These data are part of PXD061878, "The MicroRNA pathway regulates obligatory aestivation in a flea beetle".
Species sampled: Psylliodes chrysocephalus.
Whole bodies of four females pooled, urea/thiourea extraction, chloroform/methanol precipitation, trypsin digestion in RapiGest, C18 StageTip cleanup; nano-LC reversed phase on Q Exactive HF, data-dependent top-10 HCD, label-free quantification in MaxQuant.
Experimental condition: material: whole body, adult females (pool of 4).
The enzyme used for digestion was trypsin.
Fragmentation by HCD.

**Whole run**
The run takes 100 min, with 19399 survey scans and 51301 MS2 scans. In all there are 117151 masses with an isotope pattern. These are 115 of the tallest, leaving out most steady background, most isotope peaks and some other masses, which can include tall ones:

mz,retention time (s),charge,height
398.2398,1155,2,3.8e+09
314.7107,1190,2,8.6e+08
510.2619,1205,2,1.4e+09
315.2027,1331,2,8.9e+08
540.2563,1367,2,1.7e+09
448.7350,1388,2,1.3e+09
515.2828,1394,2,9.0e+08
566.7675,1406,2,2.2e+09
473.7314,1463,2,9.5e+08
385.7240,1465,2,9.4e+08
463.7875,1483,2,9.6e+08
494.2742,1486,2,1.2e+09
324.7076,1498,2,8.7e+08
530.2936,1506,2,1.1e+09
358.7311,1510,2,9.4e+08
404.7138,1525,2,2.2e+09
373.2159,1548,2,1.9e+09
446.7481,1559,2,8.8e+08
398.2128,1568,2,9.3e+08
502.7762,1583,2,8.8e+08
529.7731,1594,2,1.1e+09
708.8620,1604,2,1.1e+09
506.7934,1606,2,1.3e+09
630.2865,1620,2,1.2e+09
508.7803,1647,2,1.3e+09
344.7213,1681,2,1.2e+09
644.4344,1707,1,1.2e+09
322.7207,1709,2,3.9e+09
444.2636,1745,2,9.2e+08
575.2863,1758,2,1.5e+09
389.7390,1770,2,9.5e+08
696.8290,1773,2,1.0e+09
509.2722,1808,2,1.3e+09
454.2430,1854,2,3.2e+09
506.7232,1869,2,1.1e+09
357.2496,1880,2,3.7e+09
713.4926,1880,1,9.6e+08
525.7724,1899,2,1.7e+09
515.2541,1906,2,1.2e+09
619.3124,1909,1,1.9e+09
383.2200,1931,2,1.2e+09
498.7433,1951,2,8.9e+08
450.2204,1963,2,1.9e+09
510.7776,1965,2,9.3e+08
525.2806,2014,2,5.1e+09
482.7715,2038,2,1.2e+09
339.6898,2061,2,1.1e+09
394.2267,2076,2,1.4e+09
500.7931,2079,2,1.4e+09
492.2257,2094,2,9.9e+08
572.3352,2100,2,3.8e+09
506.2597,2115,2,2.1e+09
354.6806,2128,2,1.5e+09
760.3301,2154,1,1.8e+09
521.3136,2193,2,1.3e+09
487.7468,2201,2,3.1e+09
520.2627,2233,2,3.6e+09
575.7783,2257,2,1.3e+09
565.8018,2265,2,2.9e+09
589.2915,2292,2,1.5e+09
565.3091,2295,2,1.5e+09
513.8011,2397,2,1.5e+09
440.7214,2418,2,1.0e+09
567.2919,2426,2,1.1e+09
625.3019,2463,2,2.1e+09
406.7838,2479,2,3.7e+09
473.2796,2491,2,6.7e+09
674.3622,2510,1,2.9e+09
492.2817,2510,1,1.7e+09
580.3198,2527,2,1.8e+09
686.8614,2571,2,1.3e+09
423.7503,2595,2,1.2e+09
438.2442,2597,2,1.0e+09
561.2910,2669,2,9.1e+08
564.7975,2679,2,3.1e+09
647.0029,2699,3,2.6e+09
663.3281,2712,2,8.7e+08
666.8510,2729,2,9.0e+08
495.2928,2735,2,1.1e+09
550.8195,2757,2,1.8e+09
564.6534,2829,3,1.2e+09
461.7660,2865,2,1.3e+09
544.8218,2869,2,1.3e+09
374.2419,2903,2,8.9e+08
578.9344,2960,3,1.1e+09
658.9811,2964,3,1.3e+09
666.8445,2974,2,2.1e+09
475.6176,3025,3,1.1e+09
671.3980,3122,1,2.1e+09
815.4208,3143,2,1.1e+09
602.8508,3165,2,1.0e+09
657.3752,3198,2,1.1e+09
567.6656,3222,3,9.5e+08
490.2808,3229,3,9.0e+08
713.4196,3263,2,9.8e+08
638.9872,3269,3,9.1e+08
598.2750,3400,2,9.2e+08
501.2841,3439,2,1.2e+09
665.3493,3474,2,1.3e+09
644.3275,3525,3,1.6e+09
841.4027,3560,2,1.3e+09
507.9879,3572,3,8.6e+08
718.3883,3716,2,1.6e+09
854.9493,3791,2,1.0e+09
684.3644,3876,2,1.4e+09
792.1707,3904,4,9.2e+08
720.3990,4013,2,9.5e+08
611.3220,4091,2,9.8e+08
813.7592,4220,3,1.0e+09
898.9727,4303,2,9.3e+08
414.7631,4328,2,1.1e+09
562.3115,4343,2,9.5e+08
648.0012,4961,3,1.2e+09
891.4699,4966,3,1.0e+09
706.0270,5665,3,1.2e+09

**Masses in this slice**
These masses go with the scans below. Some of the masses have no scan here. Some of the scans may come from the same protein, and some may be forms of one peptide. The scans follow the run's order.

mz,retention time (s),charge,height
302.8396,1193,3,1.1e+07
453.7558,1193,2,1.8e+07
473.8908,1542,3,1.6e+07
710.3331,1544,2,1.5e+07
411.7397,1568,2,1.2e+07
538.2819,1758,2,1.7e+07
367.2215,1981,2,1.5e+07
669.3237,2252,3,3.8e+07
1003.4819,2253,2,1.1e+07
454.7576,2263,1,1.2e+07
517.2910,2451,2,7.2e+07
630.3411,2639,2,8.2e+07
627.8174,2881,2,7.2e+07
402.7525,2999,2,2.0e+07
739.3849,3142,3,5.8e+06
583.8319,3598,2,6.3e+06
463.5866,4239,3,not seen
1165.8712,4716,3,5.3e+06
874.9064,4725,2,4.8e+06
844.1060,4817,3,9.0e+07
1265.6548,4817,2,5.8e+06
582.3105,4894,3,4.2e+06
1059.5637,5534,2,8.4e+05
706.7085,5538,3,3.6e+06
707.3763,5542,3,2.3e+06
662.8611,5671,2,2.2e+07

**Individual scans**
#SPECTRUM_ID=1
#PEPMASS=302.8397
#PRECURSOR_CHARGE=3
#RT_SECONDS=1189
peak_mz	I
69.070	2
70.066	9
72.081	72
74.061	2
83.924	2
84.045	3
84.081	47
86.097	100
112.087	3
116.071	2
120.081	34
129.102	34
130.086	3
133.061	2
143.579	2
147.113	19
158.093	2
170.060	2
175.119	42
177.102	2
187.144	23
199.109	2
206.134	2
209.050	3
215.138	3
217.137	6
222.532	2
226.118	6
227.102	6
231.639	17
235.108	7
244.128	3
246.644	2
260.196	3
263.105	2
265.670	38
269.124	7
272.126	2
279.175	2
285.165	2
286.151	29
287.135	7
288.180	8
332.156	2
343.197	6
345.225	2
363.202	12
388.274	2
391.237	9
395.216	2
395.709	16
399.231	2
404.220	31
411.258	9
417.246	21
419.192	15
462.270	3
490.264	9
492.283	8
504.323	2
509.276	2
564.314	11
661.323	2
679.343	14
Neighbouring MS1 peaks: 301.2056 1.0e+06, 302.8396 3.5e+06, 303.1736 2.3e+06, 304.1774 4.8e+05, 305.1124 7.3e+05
Best candidate: VKDFLER (99%)
Peak annotations:
175.119,y1
417.246,y3
564.314,y4
679.343,y5
404.220,y6^2
343.197,b3
490.264,b4
158.093,y1-NH3
286.151,y2-H2O
287.135,y2-NH3
143.579,y2-H2O^2
399.231,y3-H2O
661.323,y5-H2O
395.216,y6-H2O^2
395.709,y6-NH3^2
462.270,a4
235.108,internal DF-CO
244.128,internal KD
263.105,internal DF
72.081,imm. V
84.045,imm. E-H2O
84.081,imm. K-NH3
86.097,imm. L/I
112.087,imm. R-NH3
120.081,imm. F

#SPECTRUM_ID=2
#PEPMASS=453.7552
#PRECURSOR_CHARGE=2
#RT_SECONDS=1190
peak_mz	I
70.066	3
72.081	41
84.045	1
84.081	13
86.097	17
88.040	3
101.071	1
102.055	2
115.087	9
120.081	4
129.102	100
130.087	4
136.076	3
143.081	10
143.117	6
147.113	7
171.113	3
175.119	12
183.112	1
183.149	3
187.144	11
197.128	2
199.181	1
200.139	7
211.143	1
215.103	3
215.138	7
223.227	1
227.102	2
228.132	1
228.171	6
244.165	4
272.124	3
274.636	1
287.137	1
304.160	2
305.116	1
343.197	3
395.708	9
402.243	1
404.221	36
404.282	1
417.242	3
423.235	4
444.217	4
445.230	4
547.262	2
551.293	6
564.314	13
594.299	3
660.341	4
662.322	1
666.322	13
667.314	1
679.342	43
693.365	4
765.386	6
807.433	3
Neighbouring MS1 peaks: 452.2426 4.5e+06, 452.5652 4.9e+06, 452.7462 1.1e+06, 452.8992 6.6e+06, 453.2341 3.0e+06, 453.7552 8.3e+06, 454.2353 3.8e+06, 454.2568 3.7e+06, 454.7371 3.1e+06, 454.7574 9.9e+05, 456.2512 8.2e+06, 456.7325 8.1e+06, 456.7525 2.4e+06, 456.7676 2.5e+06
Same neutral mass as scan 1, in a different charge state and at about the same time. Shared peaks include that scan's b3, y1, y3, y4, y5 and y6^2.
Best candidate: VKDFLER (99%)
Peak annotations:
175.119,y1
304.160,y2
417.242,y3
564.314,y4
679.342,y5
807.433,y6
404.221,y6^2
228.171,b2
343.197,b3
287.137,y2-NH3
395.708,y6-NH3^2
211.143,b2-NH3
72.081,imm. V
84.045,imm. E-H2O
84.081,imm. K-NH3
86.097,imm. L/I
88.040,imm. D
102.055,imm. E
120.081,imm. F
Probable second peptide in the scan: AAVDQFTR, 2+, precursor 454.24. Ions: b2 143.081, y3 423.235, y4 551.293, y5 666.322, y6 765.386

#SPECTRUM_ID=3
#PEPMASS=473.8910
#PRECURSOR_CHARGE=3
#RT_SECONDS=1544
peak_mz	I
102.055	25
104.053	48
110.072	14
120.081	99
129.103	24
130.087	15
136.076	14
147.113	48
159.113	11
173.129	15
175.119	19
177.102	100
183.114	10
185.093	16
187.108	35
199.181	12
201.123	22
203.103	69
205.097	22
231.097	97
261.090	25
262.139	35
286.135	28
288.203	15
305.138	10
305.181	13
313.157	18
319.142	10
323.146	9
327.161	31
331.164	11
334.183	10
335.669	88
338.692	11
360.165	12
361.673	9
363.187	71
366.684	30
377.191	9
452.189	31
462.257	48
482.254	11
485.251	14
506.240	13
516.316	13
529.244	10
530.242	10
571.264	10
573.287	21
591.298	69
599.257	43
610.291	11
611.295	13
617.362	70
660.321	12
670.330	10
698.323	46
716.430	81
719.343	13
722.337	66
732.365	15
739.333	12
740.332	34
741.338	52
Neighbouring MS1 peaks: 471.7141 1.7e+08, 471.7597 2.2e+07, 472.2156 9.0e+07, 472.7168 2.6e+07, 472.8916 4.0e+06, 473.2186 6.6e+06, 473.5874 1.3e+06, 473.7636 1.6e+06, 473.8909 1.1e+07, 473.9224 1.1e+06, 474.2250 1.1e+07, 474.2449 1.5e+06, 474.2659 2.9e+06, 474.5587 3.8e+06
Best candidate: GQHEFVMEVTDK (99%)
Peak annotations:
147.113,y1
262.139,y2
363.187,y3
462.257,y4
591.298,y5
722.337,y6
361.673,y6^2
323.146,b3
452.189,b4
599.257,b5
698.323,b6
529.244,b9^2
129.103,y1-H2O
130.087,y1-NH3
573.287,y5-H2O
305.138,b3-H2O
571.264,a5
670.330,a6
102.055,imm. E
104.053,imm. M
110.072,imm. H
120.081,imm. F

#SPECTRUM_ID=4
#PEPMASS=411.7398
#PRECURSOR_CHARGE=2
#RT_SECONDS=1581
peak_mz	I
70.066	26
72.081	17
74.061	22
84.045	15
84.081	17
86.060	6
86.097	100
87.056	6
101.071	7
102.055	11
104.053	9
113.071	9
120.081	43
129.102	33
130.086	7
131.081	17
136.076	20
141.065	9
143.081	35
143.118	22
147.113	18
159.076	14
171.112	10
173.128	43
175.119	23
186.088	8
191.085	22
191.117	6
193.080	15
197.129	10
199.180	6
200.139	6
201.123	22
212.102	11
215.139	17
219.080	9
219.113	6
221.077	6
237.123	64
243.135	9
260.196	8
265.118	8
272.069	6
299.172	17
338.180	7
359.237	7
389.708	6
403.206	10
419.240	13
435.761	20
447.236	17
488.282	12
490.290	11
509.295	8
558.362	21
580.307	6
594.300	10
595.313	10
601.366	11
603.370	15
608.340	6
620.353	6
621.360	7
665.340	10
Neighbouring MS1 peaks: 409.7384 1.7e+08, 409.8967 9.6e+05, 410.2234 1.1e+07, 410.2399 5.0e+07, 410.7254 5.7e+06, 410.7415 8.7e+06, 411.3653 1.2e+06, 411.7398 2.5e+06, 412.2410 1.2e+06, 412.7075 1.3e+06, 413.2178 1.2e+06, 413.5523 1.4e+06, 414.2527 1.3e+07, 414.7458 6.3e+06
Best candidate: no reliable match

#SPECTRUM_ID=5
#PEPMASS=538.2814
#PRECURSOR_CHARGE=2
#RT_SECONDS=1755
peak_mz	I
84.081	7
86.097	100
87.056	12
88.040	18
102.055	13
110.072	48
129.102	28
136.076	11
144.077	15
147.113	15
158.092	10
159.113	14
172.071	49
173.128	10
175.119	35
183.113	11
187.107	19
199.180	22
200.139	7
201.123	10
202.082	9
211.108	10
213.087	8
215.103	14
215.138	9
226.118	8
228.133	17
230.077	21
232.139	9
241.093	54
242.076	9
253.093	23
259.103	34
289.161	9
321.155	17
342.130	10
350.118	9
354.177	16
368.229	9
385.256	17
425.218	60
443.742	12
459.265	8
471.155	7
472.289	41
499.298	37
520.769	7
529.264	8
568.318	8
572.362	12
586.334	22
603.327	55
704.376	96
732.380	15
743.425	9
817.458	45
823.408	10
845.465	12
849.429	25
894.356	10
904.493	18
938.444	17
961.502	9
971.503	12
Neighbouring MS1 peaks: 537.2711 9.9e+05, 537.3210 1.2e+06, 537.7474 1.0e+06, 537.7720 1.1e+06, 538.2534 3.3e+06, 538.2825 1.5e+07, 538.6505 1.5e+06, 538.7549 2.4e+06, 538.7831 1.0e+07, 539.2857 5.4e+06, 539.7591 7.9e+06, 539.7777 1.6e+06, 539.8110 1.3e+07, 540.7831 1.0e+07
Best candidate: NGSLTMSPLR (99%)
Peak annotations:
175.119,y1
385.256,y3
472.289,y4
603.327,y5
704.376,y6
817.458,y7
904.493,y8
961.502,y9
172.071,b2
259.103,b3
158.092,y1-NH3
368.229,y3-NH3
443.742,y8-H2O^2
241.093,b3-H2O
242.076,b3-NH3
354.177,b4-H2O
87.056,a1
144.077,a2
173.128,internal SL-CO
183.113,internal SL-H2O
201.123,internal SL
215.138,internal LT
86.097,imm. L/I

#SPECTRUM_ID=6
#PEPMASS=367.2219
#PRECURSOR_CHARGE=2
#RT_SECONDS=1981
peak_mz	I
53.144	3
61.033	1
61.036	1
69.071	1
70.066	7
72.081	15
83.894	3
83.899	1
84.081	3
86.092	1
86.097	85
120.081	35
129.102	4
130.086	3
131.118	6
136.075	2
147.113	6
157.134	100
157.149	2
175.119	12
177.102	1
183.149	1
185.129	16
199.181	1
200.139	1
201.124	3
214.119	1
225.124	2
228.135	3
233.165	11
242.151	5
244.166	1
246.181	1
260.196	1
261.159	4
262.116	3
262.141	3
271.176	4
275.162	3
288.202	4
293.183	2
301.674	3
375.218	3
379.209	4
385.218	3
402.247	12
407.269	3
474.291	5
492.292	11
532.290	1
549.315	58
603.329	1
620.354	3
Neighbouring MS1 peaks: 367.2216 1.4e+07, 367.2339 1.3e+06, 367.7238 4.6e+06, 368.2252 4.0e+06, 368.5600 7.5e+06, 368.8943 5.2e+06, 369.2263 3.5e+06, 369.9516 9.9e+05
Best candidate: no reliable match

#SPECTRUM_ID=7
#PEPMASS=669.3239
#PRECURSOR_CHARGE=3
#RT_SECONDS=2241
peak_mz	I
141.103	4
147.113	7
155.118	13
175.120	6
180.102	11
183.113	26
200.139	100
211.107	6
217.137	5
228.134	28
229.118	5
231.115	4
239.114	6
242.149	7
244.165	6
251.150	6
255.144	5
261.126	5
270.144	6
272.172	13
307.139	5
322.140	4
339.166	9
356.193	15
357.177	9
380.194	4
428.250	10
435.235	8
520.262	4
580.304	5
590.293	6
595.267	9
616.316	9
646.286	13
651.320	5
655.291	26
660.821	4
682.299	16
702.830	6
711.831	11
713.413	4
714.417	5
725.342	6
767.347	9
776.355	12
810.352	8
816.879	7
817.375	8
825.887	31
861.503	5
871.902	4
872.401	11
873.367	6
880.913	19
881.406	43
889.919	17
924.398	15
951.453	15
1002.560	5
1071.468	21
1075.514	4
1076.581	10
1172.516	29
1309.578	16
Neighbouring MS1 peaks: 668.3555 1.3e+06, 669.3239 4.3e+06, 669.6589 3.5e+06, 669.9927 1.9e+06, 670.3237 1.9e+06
Best candidate: NLQVEIHTFNQSC(cam)YPR (99%)
Peak annotations:
175.120,y1
272.172,y2
435.235,y3
595.267,y4
682.299,y5
810.352,y6
924.398,y7
1071.468,y8
1172.516,y9
1309.578,y10
655.291,y10^2
711.831,y11^2
776.355,y12^2
825.887,y13^2
889.919,y14^2
228.134,b2
356.193,b3
255.144,y2-NH3
646.286,y10-H2O^2
702.830,y11-H2O^2
767.347,y12-H2O^2
816.879,y13-H2O^2
817.375,y13-NH3^2
880.913,y14-H2O^2
881.406,y14-NH3^2
211.107,b2-NH3
339.166,b3-NH3
590.293,b10-NH3^2
200.139,a2
229.118,internal VE
239.114,internal HT
242.149,internal LQ
251.150,internal IH
261.126,internal YP
357.177,internal QVE
380.194,internal EIH

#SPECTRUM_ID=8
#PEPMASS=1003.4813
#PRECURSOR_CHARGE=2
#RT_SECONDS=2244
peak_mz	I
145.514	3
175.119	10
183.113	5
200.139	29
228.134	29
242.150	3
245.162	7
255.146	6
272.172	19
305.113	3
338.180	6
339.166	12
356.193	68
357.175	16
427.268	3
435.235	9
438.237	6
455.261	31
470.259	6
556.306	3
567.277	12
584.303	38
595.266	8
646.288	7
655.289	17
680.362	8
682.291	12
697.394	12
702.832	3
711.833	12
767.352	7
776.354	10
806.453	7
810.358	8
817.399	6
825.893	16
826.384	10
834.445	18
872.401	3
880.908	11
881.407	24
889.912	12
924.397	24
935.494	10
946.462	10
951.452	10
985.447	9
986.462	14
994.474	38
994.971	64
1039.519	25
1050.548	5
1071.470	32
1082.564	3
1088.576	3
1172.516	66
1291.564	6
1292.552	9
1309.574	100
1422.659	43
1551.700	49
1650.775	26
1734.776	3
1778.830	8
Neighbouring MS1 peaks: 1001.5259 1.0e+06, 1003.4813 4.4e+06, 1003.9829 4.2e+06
The same neutral mass as scan 7, in a different charge state and at about the same time. The peaks in common include that scan's y8, y9, y10, y10^2, y11^2, y12^2, y13^2 and y14^2.
Best candidate: NLQVEIHTFNQSC(cam)YPR (99%)
Peak annotations:
175.119,y1
272.172,y2
435.235,y3
595.266,y4
682.291,y5
810.358,y6
924.397,y7
1071.470,y8
1172.516,y9
1309.574,y10
655.289,y10^2
1422.659,y11
711.833,y11^2
1551.700,y12
776.354,y12^2
1650.775,y13
825.893,y13^2
1778.830,y14
889.912,y14^2
946.462,y15^2
228.134,b2
356.193,b3
455.261,b4
584.303,b5
697.394,b6
834.445,b7
935.494,b8
1082.564,b9
1734.776,b14
255.146,y2-NH3
1291.564,y10-H2O
1292.552,y10-NH3
646.288,y10-H2O^2
702.832,y11-H2O^2
767.352,y12-H2O^2
880.908,y14-H2O^2
881.407,y14-NH3^2
338.180,b3-H2O
339.166,b3-NH3
438.237,b4-NH3
567.277,b5-NH3
680.362,b6-NH3
200.139,a2
427.268,a4
556.306,a5
806.453,a7
994.474,precursor-H2O^2
994.971,precursor-NH3^2
242.150,internal LQ
357.175,internal QVE
470.259,internal LQVE

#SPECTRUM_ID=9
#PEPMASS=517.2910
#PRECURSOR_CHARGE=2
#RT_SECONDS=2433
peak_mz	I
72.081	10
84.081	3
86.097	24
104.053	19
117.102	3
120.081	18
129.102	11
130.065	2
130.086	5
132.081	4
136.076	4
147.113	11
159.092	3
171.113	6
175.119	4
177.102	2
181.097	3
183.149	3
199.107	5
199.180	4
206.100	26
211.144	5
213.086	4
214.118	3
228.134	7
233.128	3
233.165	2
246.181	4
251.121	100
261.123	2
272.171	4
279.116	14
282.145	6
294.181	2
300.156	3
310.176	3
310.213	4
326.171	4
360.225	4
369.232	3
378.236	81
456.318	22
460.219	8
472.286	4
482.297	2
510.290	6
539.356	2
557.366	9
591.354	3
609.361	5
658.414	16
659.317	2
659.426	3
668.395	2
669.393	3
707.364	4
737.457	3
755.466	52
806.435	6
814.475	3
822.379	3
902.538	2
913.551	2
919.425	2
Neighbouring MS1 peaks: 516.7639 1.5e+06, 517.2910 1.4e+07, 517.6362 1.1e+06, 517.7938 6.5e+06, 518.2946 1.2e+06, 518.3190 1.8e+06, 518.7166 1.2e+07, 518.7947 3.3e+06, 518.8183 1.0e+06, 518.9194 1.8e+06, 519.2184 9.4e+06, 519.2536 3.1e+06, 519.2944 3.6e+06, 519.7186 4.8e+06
Best candidate: MFPTTPLVK (99%)
Peak annotations:
147.113,y1
246.181,y2
456.318,y4
557.366,y5
658.414,y6
755.466,y7
378.236,y7^2
902.538,y8
279.116,b2
129.102,y1-H2O
130.086,y1-NH3
539.356,y5-H2O
737.457,y7-H2O
369.232,y7-H2O^2
251.121,a2
171.113,internal PT-CO
181.097,internal PT-H2O
183.149,internal PL-CO
199.107,internal PT
211.144,internal PL
282.145,internal PTT-H2O
300.156,internal PTT
310.213,internal PLV
510.290,internal PTTPL
609.361,internal PTTPLV
72.081,imm. V
84.081,imm. K-NH3
86.097,imm. L/I
104.053,imm. M
120.081,imm. F

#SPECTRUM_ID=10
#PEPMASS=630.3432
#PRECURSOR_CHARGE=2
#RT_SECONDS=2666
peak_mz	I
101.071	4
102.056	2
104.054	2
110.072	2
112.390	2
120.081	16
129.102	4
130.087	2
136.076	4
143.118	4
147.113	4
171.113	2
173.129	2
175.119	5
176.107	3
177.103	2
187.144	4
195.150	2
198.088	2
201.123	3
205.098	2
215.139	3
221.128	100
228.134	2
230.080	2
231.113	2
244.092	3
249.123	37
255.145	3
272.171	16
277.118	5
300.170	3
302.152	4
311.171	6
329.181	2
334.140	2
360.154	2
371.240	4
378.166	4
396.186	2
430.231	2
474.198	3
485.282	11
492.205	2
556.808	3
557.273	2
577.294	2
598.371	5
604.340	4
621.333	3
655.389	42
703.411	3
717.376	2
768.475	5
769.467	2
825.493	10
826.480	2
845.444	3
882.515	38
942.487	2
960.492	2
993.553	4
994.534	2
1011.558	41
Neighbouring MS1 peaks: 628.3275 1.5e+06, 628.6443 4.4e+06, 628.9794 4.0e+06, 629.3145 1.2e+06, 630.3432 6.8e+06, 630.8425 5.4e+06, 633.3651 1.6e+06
Best candidate: TFEGGIGINVPR (99%)
Peak annotations:
175.119,y1
272.171,y2
371.240,y3
485.282,y4
598.371,y5
655.389,y6
768.475,y7
825.493,y8
882.515,y9
1011.558,y10
249.123,b2
378.166,b3
492.205,b5
255.145,y2-NH3
993.553,y10-H2O
994.534,y10-NH3
231.113,b2-H2O
360.154,b3-H2O
474.198,b5-H2O
221.128,a2
621.333,precursor-H2O^2
143.118,internal GI-CO
171.113,internal GI
228.134,internal IN
244.092,internal EGG
277.118,internal FE
311.171,internal NVP
334.140,internal FEG
102.056,imm. E
120.081,imm. F

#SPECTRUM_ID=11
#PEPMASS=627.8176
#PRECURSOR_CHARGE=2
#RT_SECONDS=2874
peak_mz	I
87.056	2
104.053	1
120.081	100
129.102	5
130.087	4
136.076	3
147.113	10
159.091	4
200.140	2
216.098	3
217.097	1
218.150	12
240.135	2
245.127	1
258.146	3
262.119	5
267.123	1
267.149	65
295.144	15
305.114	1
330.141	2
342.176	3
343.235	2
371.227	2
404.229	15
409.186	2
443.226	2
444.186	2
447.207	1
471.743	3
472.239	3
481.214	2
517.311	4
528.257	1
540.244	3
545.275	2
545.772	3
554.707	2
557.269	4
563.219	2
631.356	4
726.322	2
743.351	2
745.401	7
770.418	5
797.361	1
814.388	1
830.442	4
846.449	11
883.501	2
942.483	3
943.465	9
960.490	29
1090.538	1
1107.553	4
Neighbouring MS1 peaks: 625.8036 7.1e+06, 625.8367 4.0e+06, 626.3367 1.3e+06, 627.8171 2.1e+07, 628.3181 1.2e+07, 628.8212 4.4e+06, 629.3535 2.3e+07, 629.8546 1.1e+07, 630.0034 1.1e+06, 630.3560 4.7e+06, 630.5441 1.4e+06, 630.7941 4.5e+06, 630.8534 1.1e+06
Best candidate: FFNTNNLWAK (99%)
Peak annotations:
147.113,y1
218.150,y2
404.229,y3
517.311,y4
631.356,y5
745.401,y6
846.449,y7
960.490,y8
1107.553,y9
295.144,b2
409.186,b3
129.102,y1-H2O
130.087,y1-NH3
200.140,y2-H2O
942.483,y8-H2O
943.465,y8-NH3
471.743,y8-H2O^2
472.239,y8-NH3^2
1090.538,y9-NH3
545.275,y9-H2O^2
545.772,y9-NH3^2
267.149,a2
216.098,internal NT
262.119,internal FN
330.141,internal NTN
342.176,internal NNL
443.226,internal TNNL
444.186,internal NTNN
528.257,internal NNLW
87.056,imm. N
120.081,imm. F
159.091,imm. W

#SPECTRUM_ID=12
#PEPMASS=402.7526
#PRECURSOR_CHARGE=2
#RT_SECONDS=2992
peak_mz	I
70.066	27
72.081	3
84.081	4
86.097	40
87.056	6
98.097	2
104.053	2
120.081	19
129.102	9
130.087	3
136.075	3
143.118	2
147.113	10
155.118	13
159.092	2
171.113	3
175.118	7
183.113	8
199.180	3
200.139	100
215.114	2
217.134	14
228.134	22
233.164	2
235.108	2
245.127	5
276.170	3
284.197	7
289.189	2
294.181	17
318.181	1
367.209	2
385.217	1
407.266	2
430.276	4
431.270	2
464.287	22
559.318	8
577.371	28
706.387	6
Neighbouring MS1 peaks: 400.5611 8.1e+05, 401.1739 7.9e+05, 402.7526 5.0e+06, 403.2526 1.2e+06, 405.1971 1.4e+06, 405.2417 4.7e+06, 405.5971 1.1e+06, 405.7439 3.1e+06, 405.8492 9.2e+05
Best candidate: NLLFIGK (30%); alternatively NILGFLK (25%); alternatively something unlisted (45%)
Peak annotations (top candidate):
147.113,y1
464.287,y4
577.371,y5
289.189,y5^2
228.134,b2
129.102,y1-H2O
130.087,y1-NH3
87.056,a1
200.139,a2
143.118,internal IG-CO
171.113,internal IG
318.181,internal FIG
84.081,imm. K-NH3
86.097,imm. L/I
120.081,imm. F

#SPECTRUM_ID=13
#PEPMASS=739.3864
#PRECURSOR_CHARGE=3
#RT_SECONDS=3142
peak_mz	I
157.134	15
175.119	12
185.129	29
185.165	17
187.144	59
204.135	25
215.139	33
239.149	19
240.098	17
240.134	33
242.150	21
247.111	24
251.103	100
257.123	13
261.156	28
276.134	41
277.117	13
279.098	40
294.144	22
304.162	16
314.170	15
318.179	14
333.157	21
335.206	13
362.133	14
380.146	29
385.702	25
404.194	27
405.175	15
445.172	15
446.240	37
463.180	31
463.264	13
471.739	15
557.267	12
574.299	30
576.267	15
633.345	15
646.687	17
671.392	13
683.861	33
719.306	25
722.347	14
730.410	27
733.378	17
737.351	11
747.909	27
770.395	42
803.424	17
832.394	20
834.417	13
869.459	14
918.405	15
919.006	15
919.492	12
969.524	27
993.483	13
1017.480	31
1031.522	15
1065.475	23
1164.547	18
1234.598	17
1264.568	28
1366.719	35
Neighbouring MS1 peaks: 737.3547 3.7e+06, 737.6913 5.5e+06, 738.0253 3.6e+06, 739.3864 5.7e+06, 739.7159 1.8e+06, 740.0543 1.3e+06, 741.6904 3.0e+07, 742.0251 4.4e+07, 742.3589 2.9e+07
Best candidate: DYTTLQKPTADLVHQMLNK (99%)
Peak annotations:
261.156,y2
633.345,y5
770.395,y6
385.702,y6^2
869.459,y7
1366.719,y12
683.861,y12^2
747.909,y13^2
919.006,y16^2
969.524,y17^2
646.687,y17^3
279.098,b2
380.146,b3
1234.598,b11
803.424,y14-NH3^2
362.133,b3-H2O
463.180,b4-H2O
576.267,b5-H2O
251.103,a2
733.378,precursor-H2O^3

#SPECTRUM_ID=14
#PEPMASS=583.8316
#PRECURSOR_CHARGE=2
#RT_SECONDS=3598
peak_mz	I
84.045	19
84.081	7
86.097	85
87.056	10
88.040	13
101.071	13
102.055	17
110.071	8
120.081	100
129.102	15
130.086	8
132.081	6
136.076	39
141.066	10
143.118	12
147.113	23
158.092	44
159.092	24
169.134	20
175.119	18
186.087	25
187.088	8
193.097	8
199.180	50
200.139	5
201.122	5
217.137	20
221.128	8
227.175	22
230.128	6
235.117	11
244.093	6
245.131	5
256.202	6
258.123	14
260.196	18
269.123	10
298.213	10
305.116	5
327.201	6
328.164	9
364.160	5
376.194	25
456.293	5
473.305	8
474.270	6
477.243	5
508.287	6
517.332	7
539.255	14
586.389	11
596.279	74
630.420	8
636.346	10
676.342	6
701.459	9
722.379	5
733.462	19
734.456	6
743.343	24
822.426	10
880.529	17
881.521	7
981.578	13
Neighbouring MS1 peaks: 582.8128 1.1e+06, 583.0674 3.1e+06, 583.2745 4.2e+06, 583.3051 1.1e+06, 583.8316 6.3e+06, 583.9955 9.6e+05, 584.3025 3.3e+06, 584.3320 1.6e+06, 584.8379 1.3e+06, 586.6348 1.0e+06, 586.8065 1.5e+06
Best candidate: NATFFLNVIK (99%)
Peak annotations:
147.113,y1
260.196,y2
473.305,y4
586.389,y5
733.462,y6
880.529,y7
981.578,y8
186.087,b2
129.102,y1-H2O
130.086,y1-NH3
269.123,b3-H2O
676.342,b6-H2O
87.056,a1
158.092,a2
327.201,internal LNV
474.270,internal FLNV
84.081,imm. K-NH3
86.097,imm. L/I
120.081,imm. F
187.088,b2 13C

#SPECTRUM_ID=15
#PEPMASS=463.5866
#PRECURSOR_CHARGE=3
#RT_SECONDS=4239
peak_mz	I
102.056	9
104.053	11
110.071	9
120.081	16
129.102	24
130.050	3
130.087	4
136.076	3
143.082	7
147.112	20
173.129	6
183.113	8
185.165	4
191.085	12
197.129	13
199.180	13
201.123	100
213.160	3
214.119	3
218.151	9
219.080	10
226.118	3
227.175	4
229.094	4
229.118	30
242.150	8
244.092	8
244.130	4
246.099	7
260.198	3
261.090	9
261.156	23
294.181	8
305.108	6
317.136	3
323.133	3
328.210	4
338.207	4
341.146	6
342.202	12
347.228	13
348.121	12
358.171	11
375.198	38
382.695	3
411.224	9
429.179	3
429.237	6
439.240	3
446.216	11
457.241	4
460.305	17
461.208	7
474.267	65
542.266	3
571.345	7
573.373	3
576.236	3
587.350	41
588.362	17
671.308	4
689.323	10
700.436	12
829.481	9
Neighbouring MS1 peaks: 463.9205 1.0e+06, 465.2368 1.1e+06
Best candidate: DLLSMEIIVNNK (99%)
Peak annotations:
147.112,y1
261.156,y2
375.198,y3
474.267,y4
587.350,y5
294.181,y5^2
700.436,y6
829.481,y7
229.118,b2
342.202,b3
429.237,b4
689.323,b6
129.102,y1-H2O
130.087,y1-NH3
244.130,y2-NH3
358.171,y3-NH3
457.241,y4-NH3
411.224,b4-H2O
542.266,b5-H2O
671.308,b6-H2O
201.123,a2
185.165,internal IV-CO
191.085,internal SM-CO
199.180,internal LL-CO
213.160,internal IV
214.119,internal VN
219.080,internal SM
227.175,internal LL
229.094,internal NN
261.090,internal ME
348.121,internal SME
461.208,internal LSME
102.056,imm. E
104.053,imm. M

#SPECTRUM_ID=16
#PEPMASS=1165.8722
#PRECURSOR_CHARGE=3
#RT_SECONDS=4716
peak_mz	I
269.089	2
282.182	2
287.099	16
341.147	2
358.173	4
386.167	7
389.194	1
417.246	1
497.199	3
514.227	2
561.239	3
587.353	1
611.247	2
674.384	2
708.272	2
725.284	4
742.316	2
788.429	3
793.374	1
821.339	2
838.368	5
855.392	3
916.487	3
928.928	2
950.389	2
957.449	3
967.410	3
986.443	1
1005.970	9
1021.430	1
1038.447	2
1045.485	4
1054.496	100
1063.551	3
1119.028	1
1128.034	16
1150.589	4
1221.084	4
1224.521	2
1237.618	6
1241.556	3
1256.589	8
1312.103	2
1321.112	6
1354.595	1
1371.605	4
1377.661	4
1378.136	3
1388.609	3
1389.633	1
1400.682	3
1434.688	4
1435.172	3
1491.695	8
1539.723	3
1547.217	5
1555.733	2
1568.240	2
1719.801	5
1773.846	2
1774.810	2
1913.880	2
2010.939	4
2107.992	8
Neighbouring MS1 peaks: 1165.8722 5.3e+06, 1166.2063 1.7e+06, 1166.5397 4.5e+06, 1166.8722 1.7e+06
Best candidate: DGNVQNNLEAWFPPGHGDFYSSFQNSGLLER (99%)
Peak annotations:
417.246,y3
587.353,y5
674.384,y6
788.429,y7
916.487,y8
1063.551,y9
1150.589,y10
1237.618,y11
1400.682,y12
1719.801,y15
928.928,y16^2
1913.880,y17
957.449,y17^2
2010.939,y18
1005.970,y18^2
2107.992,y19
1054.496,y19^2
1128.034,y20^2
1256.589,y22^2
1321.112,y23^2
1377.661,y24^2
1434.688,y25^2
1491.695,y26^2
1555.733,y27^2
287.099,b3
386.167,b4
514.227,b5
742.316,b7
855.392,b8
1241.556,b11
1354.595,b24^2
1045.485,y19-H2O^2
1119.028,y20-H2O^2
1312.103,y23-H2O^2
1547.217,y27-NH3^2
269.089,b3-H2O
497.199,b5-NH3
611.247,b6-NH3
725.284,b7-NH3
838.368,b8-NH3
967.410,b9-NH3
1038.447,b10-NH3
1224.521,b11-NH3
1371.605,b12-NH3
358.173,a4
389.194,internal PPGH
561.239,internal PPGHGD

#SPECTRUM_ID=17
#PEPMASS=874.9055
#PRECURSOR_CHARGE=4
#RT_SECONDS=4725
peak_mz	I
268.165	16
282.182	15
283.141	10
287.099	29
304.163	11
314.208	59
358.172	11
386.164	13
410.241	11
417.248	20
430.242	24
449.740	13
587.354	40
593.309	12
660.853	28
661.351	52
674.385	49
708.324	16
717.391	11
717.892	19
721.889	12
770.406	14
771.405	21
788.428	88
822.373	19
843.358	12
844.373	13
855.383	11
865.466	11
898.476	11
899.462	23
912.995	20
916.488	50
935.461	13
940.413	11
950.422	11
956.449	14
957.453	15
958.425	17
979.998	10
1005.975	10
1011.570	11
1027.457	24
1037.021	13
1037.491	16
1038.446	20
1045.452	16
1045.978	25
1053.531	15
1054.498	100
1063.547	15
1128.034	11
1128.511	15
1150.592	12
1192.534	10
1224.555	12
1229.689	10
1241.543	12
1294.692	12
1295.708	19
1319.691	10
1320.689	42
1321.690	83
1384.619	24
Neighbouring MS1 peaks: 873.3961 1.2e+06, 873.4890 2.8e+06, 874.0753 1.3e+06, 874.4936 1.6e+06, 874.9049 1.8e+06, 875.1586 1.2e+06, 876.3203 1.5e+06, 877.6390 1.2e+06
Best candidate: DGNVQNNLEAWFPPGHGDFYSSFQNSGLLER selected as M+1 (90%)
Peak annotations:
304.163,y2
417.248,y3
587.354,y5
674.385,y6
788.428,y7
916.488,y8
1063.547,y9
1150.592,y10
957.453,y17^2
1005.975,y18^2
1054.498,y19^2
1128.034,y20^2
1037.491,y27^3
287.099,b3
386.164,b4
1241.543,b11
771.405,y7-NH3
898.476,y8-H2O
899.462,y8-NH3
449.740,y8-H2O^2
1045.978,y19-NH3^2
1038.446,b10-NH3
358.172,a4

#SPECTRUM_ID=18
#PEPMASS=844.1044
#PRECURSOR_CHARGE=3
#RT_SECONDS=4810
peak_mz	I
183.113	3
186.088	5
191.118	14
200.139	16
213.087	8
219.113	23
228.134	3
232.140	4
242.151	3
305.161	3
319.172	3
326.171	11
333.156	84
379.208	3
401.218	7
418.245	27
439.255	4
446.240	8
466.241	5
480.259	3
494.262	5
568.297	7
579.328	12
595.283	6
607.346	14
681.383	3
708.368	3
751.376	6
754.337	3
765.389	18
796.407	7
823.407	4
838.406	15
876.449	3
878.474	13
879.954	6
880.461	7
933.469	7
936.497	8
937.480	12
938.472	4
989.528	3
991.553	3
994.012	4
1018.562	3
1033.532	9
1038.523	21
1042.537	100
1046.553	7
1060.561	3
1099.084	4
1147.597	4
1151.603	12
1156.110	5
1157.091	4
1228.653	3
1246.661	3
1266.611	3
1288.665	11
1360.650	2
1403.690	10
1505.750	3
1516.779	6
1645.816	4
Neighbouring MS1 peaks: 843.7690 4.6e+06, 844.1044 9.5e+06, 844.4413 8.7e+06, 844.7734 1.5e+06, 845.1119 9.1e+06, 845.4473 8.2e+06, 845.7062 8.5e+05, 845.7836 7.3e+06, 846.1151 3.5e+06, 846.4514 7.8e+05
Best candidate: FANIPDILELDHLTVSGDVTFGR selected as M+1 (99%)
Peak annotations:
232.140,y2
379.208,y3
480.259,y4
579.328,y5
751.376,y7
838.406,y8
937.480,y9
1038.523,y10
1151.603,y11
1288.665,y12
1403.690,y13
1516.779,y14
1645.816,y15
823.407,y15^2
879.954,y16^2
936.497,y17^2
994.012,y18^2
1042.537,y19^2
1099.084,y20^2
1156.110,y21^2
219.113,b2
333.156,b3
446.240,b4
1033.532,y19-H2O^2
1147.597,y21-NH3^2
191.118,a2
305.161,a3
418.245,a4
186.088,internal AN
200.139,internal NI-CO
213.087,internal PD
228.134,internal NI
326.171,internal IPD
439.255,internal IPDI
568.297,internal PDILE
681.383,internal PDILEL
880.461,y16^2 13C

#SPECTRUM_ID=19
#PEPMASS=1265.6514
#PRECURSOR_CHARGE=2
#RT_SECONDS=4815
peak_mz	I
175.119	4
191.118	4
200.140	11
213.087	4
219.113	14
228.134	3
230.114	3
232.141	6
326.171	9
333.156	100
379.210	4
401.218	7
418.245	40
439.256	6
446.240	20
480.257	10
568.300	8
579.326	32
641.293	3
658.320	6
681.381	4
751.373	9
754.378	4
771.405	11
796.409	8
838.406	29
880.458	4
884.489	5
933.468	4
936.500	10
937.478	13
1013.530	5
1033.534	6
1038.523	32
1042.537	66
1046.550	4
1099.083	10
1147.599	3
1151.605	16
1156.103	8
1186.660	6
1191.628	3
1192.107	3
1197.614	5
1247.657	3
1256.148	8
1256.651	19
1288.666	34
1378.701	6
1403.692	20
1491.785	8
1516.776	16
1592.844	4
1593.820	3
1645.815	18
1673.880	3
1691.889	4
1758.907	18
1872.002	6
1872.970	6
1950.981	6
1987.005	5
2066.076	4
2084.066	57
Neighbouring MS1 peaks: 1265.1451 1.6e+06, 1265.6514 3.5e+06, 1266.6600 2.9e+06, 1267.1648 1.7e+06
Best candidate: FANIPDILELDHLTVSGDVTFGR selected as M+1 (99%)
Peak annotations:
175.119,y1
232.141,y2
379.210,y3
480.257,y4
579.326,y5
751.373,y7
838.406,y8
937.478,y9
1038.523,y10
1151.605,y11
1288.666,y12
1403.692,y13
1516.776,y14
1645.815,y15
1758.907,y16
1872.002,y17
936.500,y17^2
1987.005,y18
2084.066,y19
1042.537,y19^2
1099.083,y20^2
1156.103,y21^2
1191.628,y22^2
219.113,b2
333.156,b3
446.240,b4
658.320,b6
771.405,b7
884.489,b8
1013.530,b9
1378.701,b12
1491.785,b13
1592.844,b14
1691.889,b15
1950.981,b18
1033.534,y19-H2O^2
641.293,b6-NH3
754.378,b7-NH3
1673.880,b15-H2O
191.118,a2
418.245,a4
1256.148,precursor-H2O^2
1256.651,precursor-NH3^2
200.140,internal NI-CO
213.087,internal PD
228.134,internal NI
326.171,internal IPD
439.256,internal IPDI
568.300,internal PDILE
681.381,internal PDILEL

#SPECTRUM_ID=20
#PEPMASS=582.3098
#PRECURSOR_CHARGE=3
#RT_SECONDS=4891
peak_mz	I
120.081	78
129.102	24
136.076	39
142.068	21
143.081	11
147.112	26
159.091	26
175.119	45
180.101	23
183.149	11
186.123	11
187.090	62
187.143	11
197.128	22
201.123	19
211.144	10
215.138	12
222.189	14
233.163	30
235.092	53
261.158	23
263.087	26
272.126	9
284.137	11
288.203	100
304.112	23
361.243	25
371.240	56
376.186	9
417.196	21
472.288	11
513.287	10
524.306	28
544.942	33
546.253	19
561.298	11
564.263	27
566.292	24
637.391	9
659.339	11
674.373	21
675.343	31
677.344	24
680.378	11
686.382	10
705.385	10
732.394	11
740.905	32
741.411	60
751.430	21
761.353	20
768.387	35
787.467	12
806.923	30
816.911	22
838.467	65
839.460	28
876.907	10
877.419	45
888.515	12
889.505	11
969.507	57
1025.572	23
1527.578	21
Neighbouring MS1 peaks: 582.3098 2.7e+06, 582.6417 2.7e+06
Best candidate: TSDLFLVMSNLYTLK (99%)
Peak annotations:
147.112,y1
361.243,y3
524.306,y4
637.391,y5
751.430,y6
838.467,y7
969.507,y8
304.112,b3
417.196,b4
564.263,b5
677.344,b6
129.102,y1-H2O
546.253,b5-H2O
659.339,b6-H2O
376.186,internal DLF
120.081,imm. F
136.076,imm. Y

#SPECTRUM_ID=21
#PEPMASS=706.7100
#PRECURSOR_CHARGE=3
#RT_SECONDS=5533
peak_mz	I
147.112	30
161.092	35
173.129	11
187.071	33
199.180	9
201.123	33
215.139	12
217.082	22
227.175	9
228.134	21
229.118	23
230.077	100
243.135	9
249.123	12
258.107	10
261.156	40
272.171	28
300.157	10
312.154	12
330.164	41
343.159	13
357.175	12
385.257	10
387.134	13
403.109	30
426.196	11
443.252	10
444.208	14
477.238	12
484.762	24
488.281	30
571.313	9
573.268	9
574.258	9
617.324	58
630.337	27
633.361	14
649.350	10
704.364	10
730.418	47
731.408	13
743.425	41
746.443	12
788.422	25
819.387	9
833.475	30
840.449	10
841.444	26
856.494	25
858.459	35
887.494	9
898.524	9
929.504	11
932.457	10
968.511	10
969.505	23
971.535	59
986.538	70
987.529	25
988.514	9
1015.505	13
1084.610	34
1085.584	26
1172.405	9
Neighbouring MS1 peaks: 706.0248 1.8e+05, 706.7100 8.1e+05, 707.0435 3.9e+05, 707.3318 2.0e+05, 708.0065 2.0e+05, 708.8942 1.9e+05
Best candidate: N(deam)NLTFLDLTVQQIENLNK (50%); alternatively NN(deam)LTFLDLTVQQIENLNK (50%)
Peak annotations (top candidate):
147.112,y1
261.156,y2
488.281,y4
617.324,y5
730.418,y6
858.459,y7
986.538,y8
1085.584,y9
230.077,b2
343.159,b3
444.208,b4
704.364,b6
819.387,b7
932.457,b8
300.157,y5-H2O^2
840.449,y7-H2O
841.444,y7-NH3
968.511,y8-H2O
969.505,y8-NH3
484.762,y8-H2O^2
426.196,b4-H2O
573.268,b5-H2O
574.258,b5-NH3
1015.505,b9-H2O
173.129,internal TV-CO
201.123,internal TV
215.139,internal LT
228.134,internal NL
229.118,internal LD
243.135,internal IE
249.123,internal TF
312.154,internal DLT-H2O
330.164,internal DLT
357.175,internal IEN
443.252,internal LDLT

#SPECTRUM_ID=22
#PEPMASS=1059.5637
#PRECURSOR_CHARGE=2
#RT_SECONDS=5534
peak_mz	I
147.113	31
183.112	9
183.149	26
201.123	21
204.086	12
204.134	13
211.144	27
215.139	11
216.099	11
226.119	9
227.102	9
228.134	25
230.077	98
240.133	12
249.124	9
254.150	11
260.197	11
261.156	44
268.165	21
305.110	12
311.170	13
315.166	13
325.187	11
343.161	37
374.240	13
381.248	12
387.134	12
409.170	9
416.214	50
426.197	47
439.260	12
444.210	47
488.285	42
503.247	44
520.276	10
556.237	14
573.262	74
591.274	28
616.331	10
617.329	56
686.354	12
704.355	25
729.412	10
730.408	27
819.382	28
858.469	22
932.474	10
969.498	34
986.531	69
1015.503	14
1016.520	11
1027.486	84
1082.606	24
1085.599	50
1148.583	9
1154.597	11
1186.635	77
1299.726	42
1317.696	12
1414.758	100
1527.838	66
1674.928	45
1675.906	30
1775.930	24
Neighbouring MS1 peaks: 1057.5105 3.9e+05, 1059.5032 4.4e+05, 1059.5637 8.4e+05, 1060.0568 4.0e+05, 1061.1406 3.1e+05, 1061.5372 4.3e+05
Best candidate: N(deam)NLTFLDLTVQQIENLNK (75%); alternatively NN(deam)LTFLDLTVQQIENLNK (25%)
Peak annotations (top candidate):
147.113,y1
261.156,y2
374.240,y3
488.285,y4
617.329,y5
730.408,y6
858.469,y7
986.531,y8
1085.599,y9
1186.635,y10
1299.726,y11
1414.758,y12
1527.838,y13
1674.928,y14
1775.930,y15
230.077,b2
343.161,b3
444.210,b4
591.274,b5
704.355,b6
819.382,b7
932.474,b8
969.498,y8-NH3
426.197,b4-H2O
573.262,b5-H2O
686.354,b6-H2O
1015.503,b9-H2O
315.166,a3
416.214,a4
183.112,internal TV-H2O
201.123,internal TV
215.139,internal LT
228.134,internal NL
249.124,internal TF

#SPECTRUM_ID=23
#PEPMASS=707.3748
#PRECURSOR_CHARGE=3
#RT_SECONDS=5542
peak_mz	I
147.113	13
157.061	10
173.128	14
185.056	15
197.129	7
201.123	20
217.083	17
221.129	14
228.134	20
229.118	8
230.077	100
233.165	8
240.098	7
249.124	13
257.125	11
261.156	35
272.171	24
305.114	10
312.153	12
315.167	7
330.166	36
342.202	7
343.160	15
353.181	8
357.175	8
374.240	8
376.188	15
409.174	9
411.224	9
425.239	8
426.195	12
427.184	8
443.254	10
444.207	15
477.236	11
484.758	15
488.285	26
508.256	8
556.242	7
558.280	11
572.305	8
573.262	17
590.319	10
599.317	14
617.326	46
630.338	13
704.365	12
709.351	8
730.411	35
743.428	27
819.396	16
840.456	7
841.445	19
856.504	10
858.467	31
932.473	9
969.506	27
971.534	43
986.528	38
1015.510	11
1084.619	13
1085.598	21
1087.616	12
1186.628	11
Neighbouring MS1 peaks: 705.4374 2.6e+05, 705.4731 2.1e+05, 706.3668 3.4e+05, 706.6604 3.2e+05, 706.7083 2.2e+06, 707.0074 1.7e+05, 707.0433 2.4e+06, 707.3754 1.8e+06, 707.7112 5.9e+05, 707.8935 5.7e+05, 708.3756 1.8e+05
Best candidate: N(deam)NLTFLDLTVQQIENLNK selected as M+2 (55%); alternatively NN(deam)LTFLDLTVQQIENLNK selected as M+2 (35%)
Peak annotations (top candidate):
147.113,y1
261.156,y2
374.240,y3
488.285,y4
617.326,y5
730.411,y6
858.467,y7
986.528,y8
1085.598,y9
230.077,b2
343.160,b3
444.207,b4
704.365,b6
819.396,b7
932.473,b8
599.317,y5-H2O
840.456,y7-H2O
841.445,y7-NH3
969.506,y8-NH3
484.758,y8-H2O^2
426.195,b4-H2O
427.184,b4-NH3
573.262,b5-H2O
1015.510,b9-H2O
315.167,a3
173.128,internal TV-CO
201.123,internal TV
221.129,internal TF-CO
228.134,internal NL
229.118,internal LD
249.124,internal TF
257.125,internal QQ
312.153,internal DLT-H2O
330.166,internal DLT
342.202,internal LDL
357.175,internal IEN
376.188,internal FLD
443.254,internal LDLT
477.236,internal TFLD

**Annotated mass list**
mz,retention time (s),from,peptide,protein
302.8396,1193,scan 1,VKDFLER,UTP--glucose-1-phosphate uridylyltransferase (A0A9P0CL36)
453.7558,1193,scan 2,VKDFLER,UTP--glucose-1-phosphate uridylyltransferase (A0A9P0CL36)
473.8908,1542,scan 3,GQHEFVMEVTDK,UTP--glucose-1-phosphate uridylyltransferase (A0A9P0CL36)
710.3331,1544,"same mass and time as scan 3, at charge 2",GQHEFVMEVTDK,UTP--glucose-1-phosphate uridylyltransferase (A0A9P0CL36)
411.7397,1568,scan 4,no label,-
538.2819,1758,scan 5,NGSLTMSPLR,UTP--glucose-1-phosphate uridylyltransferase (A0A9P0CL36)
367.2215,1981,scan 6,no label,-
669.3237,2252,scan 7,NLQVEIHTFNQSC(cam)YPR,UTP--glucose-1-phosphate uridylyltransferase (A0A9P0CL36)
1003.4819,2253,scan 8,NLQVEIHTFNQSC(cam)YPR,UTP--glucose-1-phosphate uridylyltransferase (A0A9P0CL36)
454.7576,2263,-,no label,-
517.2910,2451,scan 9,MFPTTPLVK,UTP--glucose-1-phosphate uridylyltransferase (A0A9P0CL36)
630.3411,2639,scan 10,TFEGGIGINVPR,UTP--glucose-1-phosphate uridylyltransferase (A0A9P0CL36)
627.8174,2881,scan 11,FFNTNNLWAK,UTP--glucose-1-phosphate uridylyltransferase (A0A9P0CL36)
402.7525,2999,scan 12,NLLFIGK (only a guess),-
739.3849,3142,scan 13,DYTTLQKPTADLVHQMLNK,UTP--glucose-1-phosphate uridylyltransferase (A0A9P0CL36)
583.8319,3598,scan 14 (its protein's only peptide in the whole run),NATFFLNVIK,Nudix hydrolase domain-containing protein (A0A9P0DCJ7) (rests on one peptide)
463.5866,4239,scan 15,DLLSMEIIVNNK,UTP--glucose-1-phosphate uridylyltransferase (A0A9P0CL36)
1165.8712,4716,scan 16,DGNVQNNLEAWFPPGHGDFYSSFQNSGLLER,UTP--glucose-1-phosphate uridylyltransferase (A0A9P0CL36)
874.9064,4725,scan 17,DGNVQNNLEAWFPPGHGDFYSSFQNSGLLER selected as M+1,UTP--glucose-1-phosphate uridylyltransferase (A0A9P0CL36)
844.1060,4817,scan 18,FANIPDILELDHLTVSGDVTFGR selected as M+1,UTP--glucose-1-phosphate uridylyltransferase (A0A9P0CL36)
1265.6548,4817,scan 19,FANIPDILELDHLTVSGDVTFGR selected as M+1,UTP--glucose-1-phosphate uridylyltransferase (A0A9P0CL36)
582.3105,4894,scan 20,TSDLFLVMSNLYTLK,UTP--glucose-1-phosphate uridylyltransferase (A0A9P0CL36)
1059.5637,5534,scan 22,N(deam)NLTFLDLTVQQIENLNK (site uncertain),UTP--glucose-1-phosphate uridylyltransferase (A0A9P0CL36)
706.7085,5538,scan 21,N(deam)NLTFLDLTVQQIENLNK (site uncertain),UTP--glucose-1-phosphate uridylyltransferase (A0A9P0CL36)
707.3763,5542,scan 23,N(deam)NLTFLDLTVQQIENLNK selected as M+2 (uncertain),UTP--glucose-1-phosphate uridylyltransferase (A0A9P0CL36)
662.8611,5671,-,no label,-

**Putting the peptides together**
- Scans 1, 2, 3, 5, 7, 8, 9, 10, 11, 13, 15, 16, 17, 18, 19, 20, 21, 22 and 23: 13 peptides of UTP--glucose-1-phosphate uridylyltransferase (PSYICH_LOCUS2641, A0A9P0CL36). These scans cover residues 94-112, 139-156, 185-200, 212-242, 279-290, 331-340, 351-362, 383-394, 403-436 and 445-474 of its 514 residues.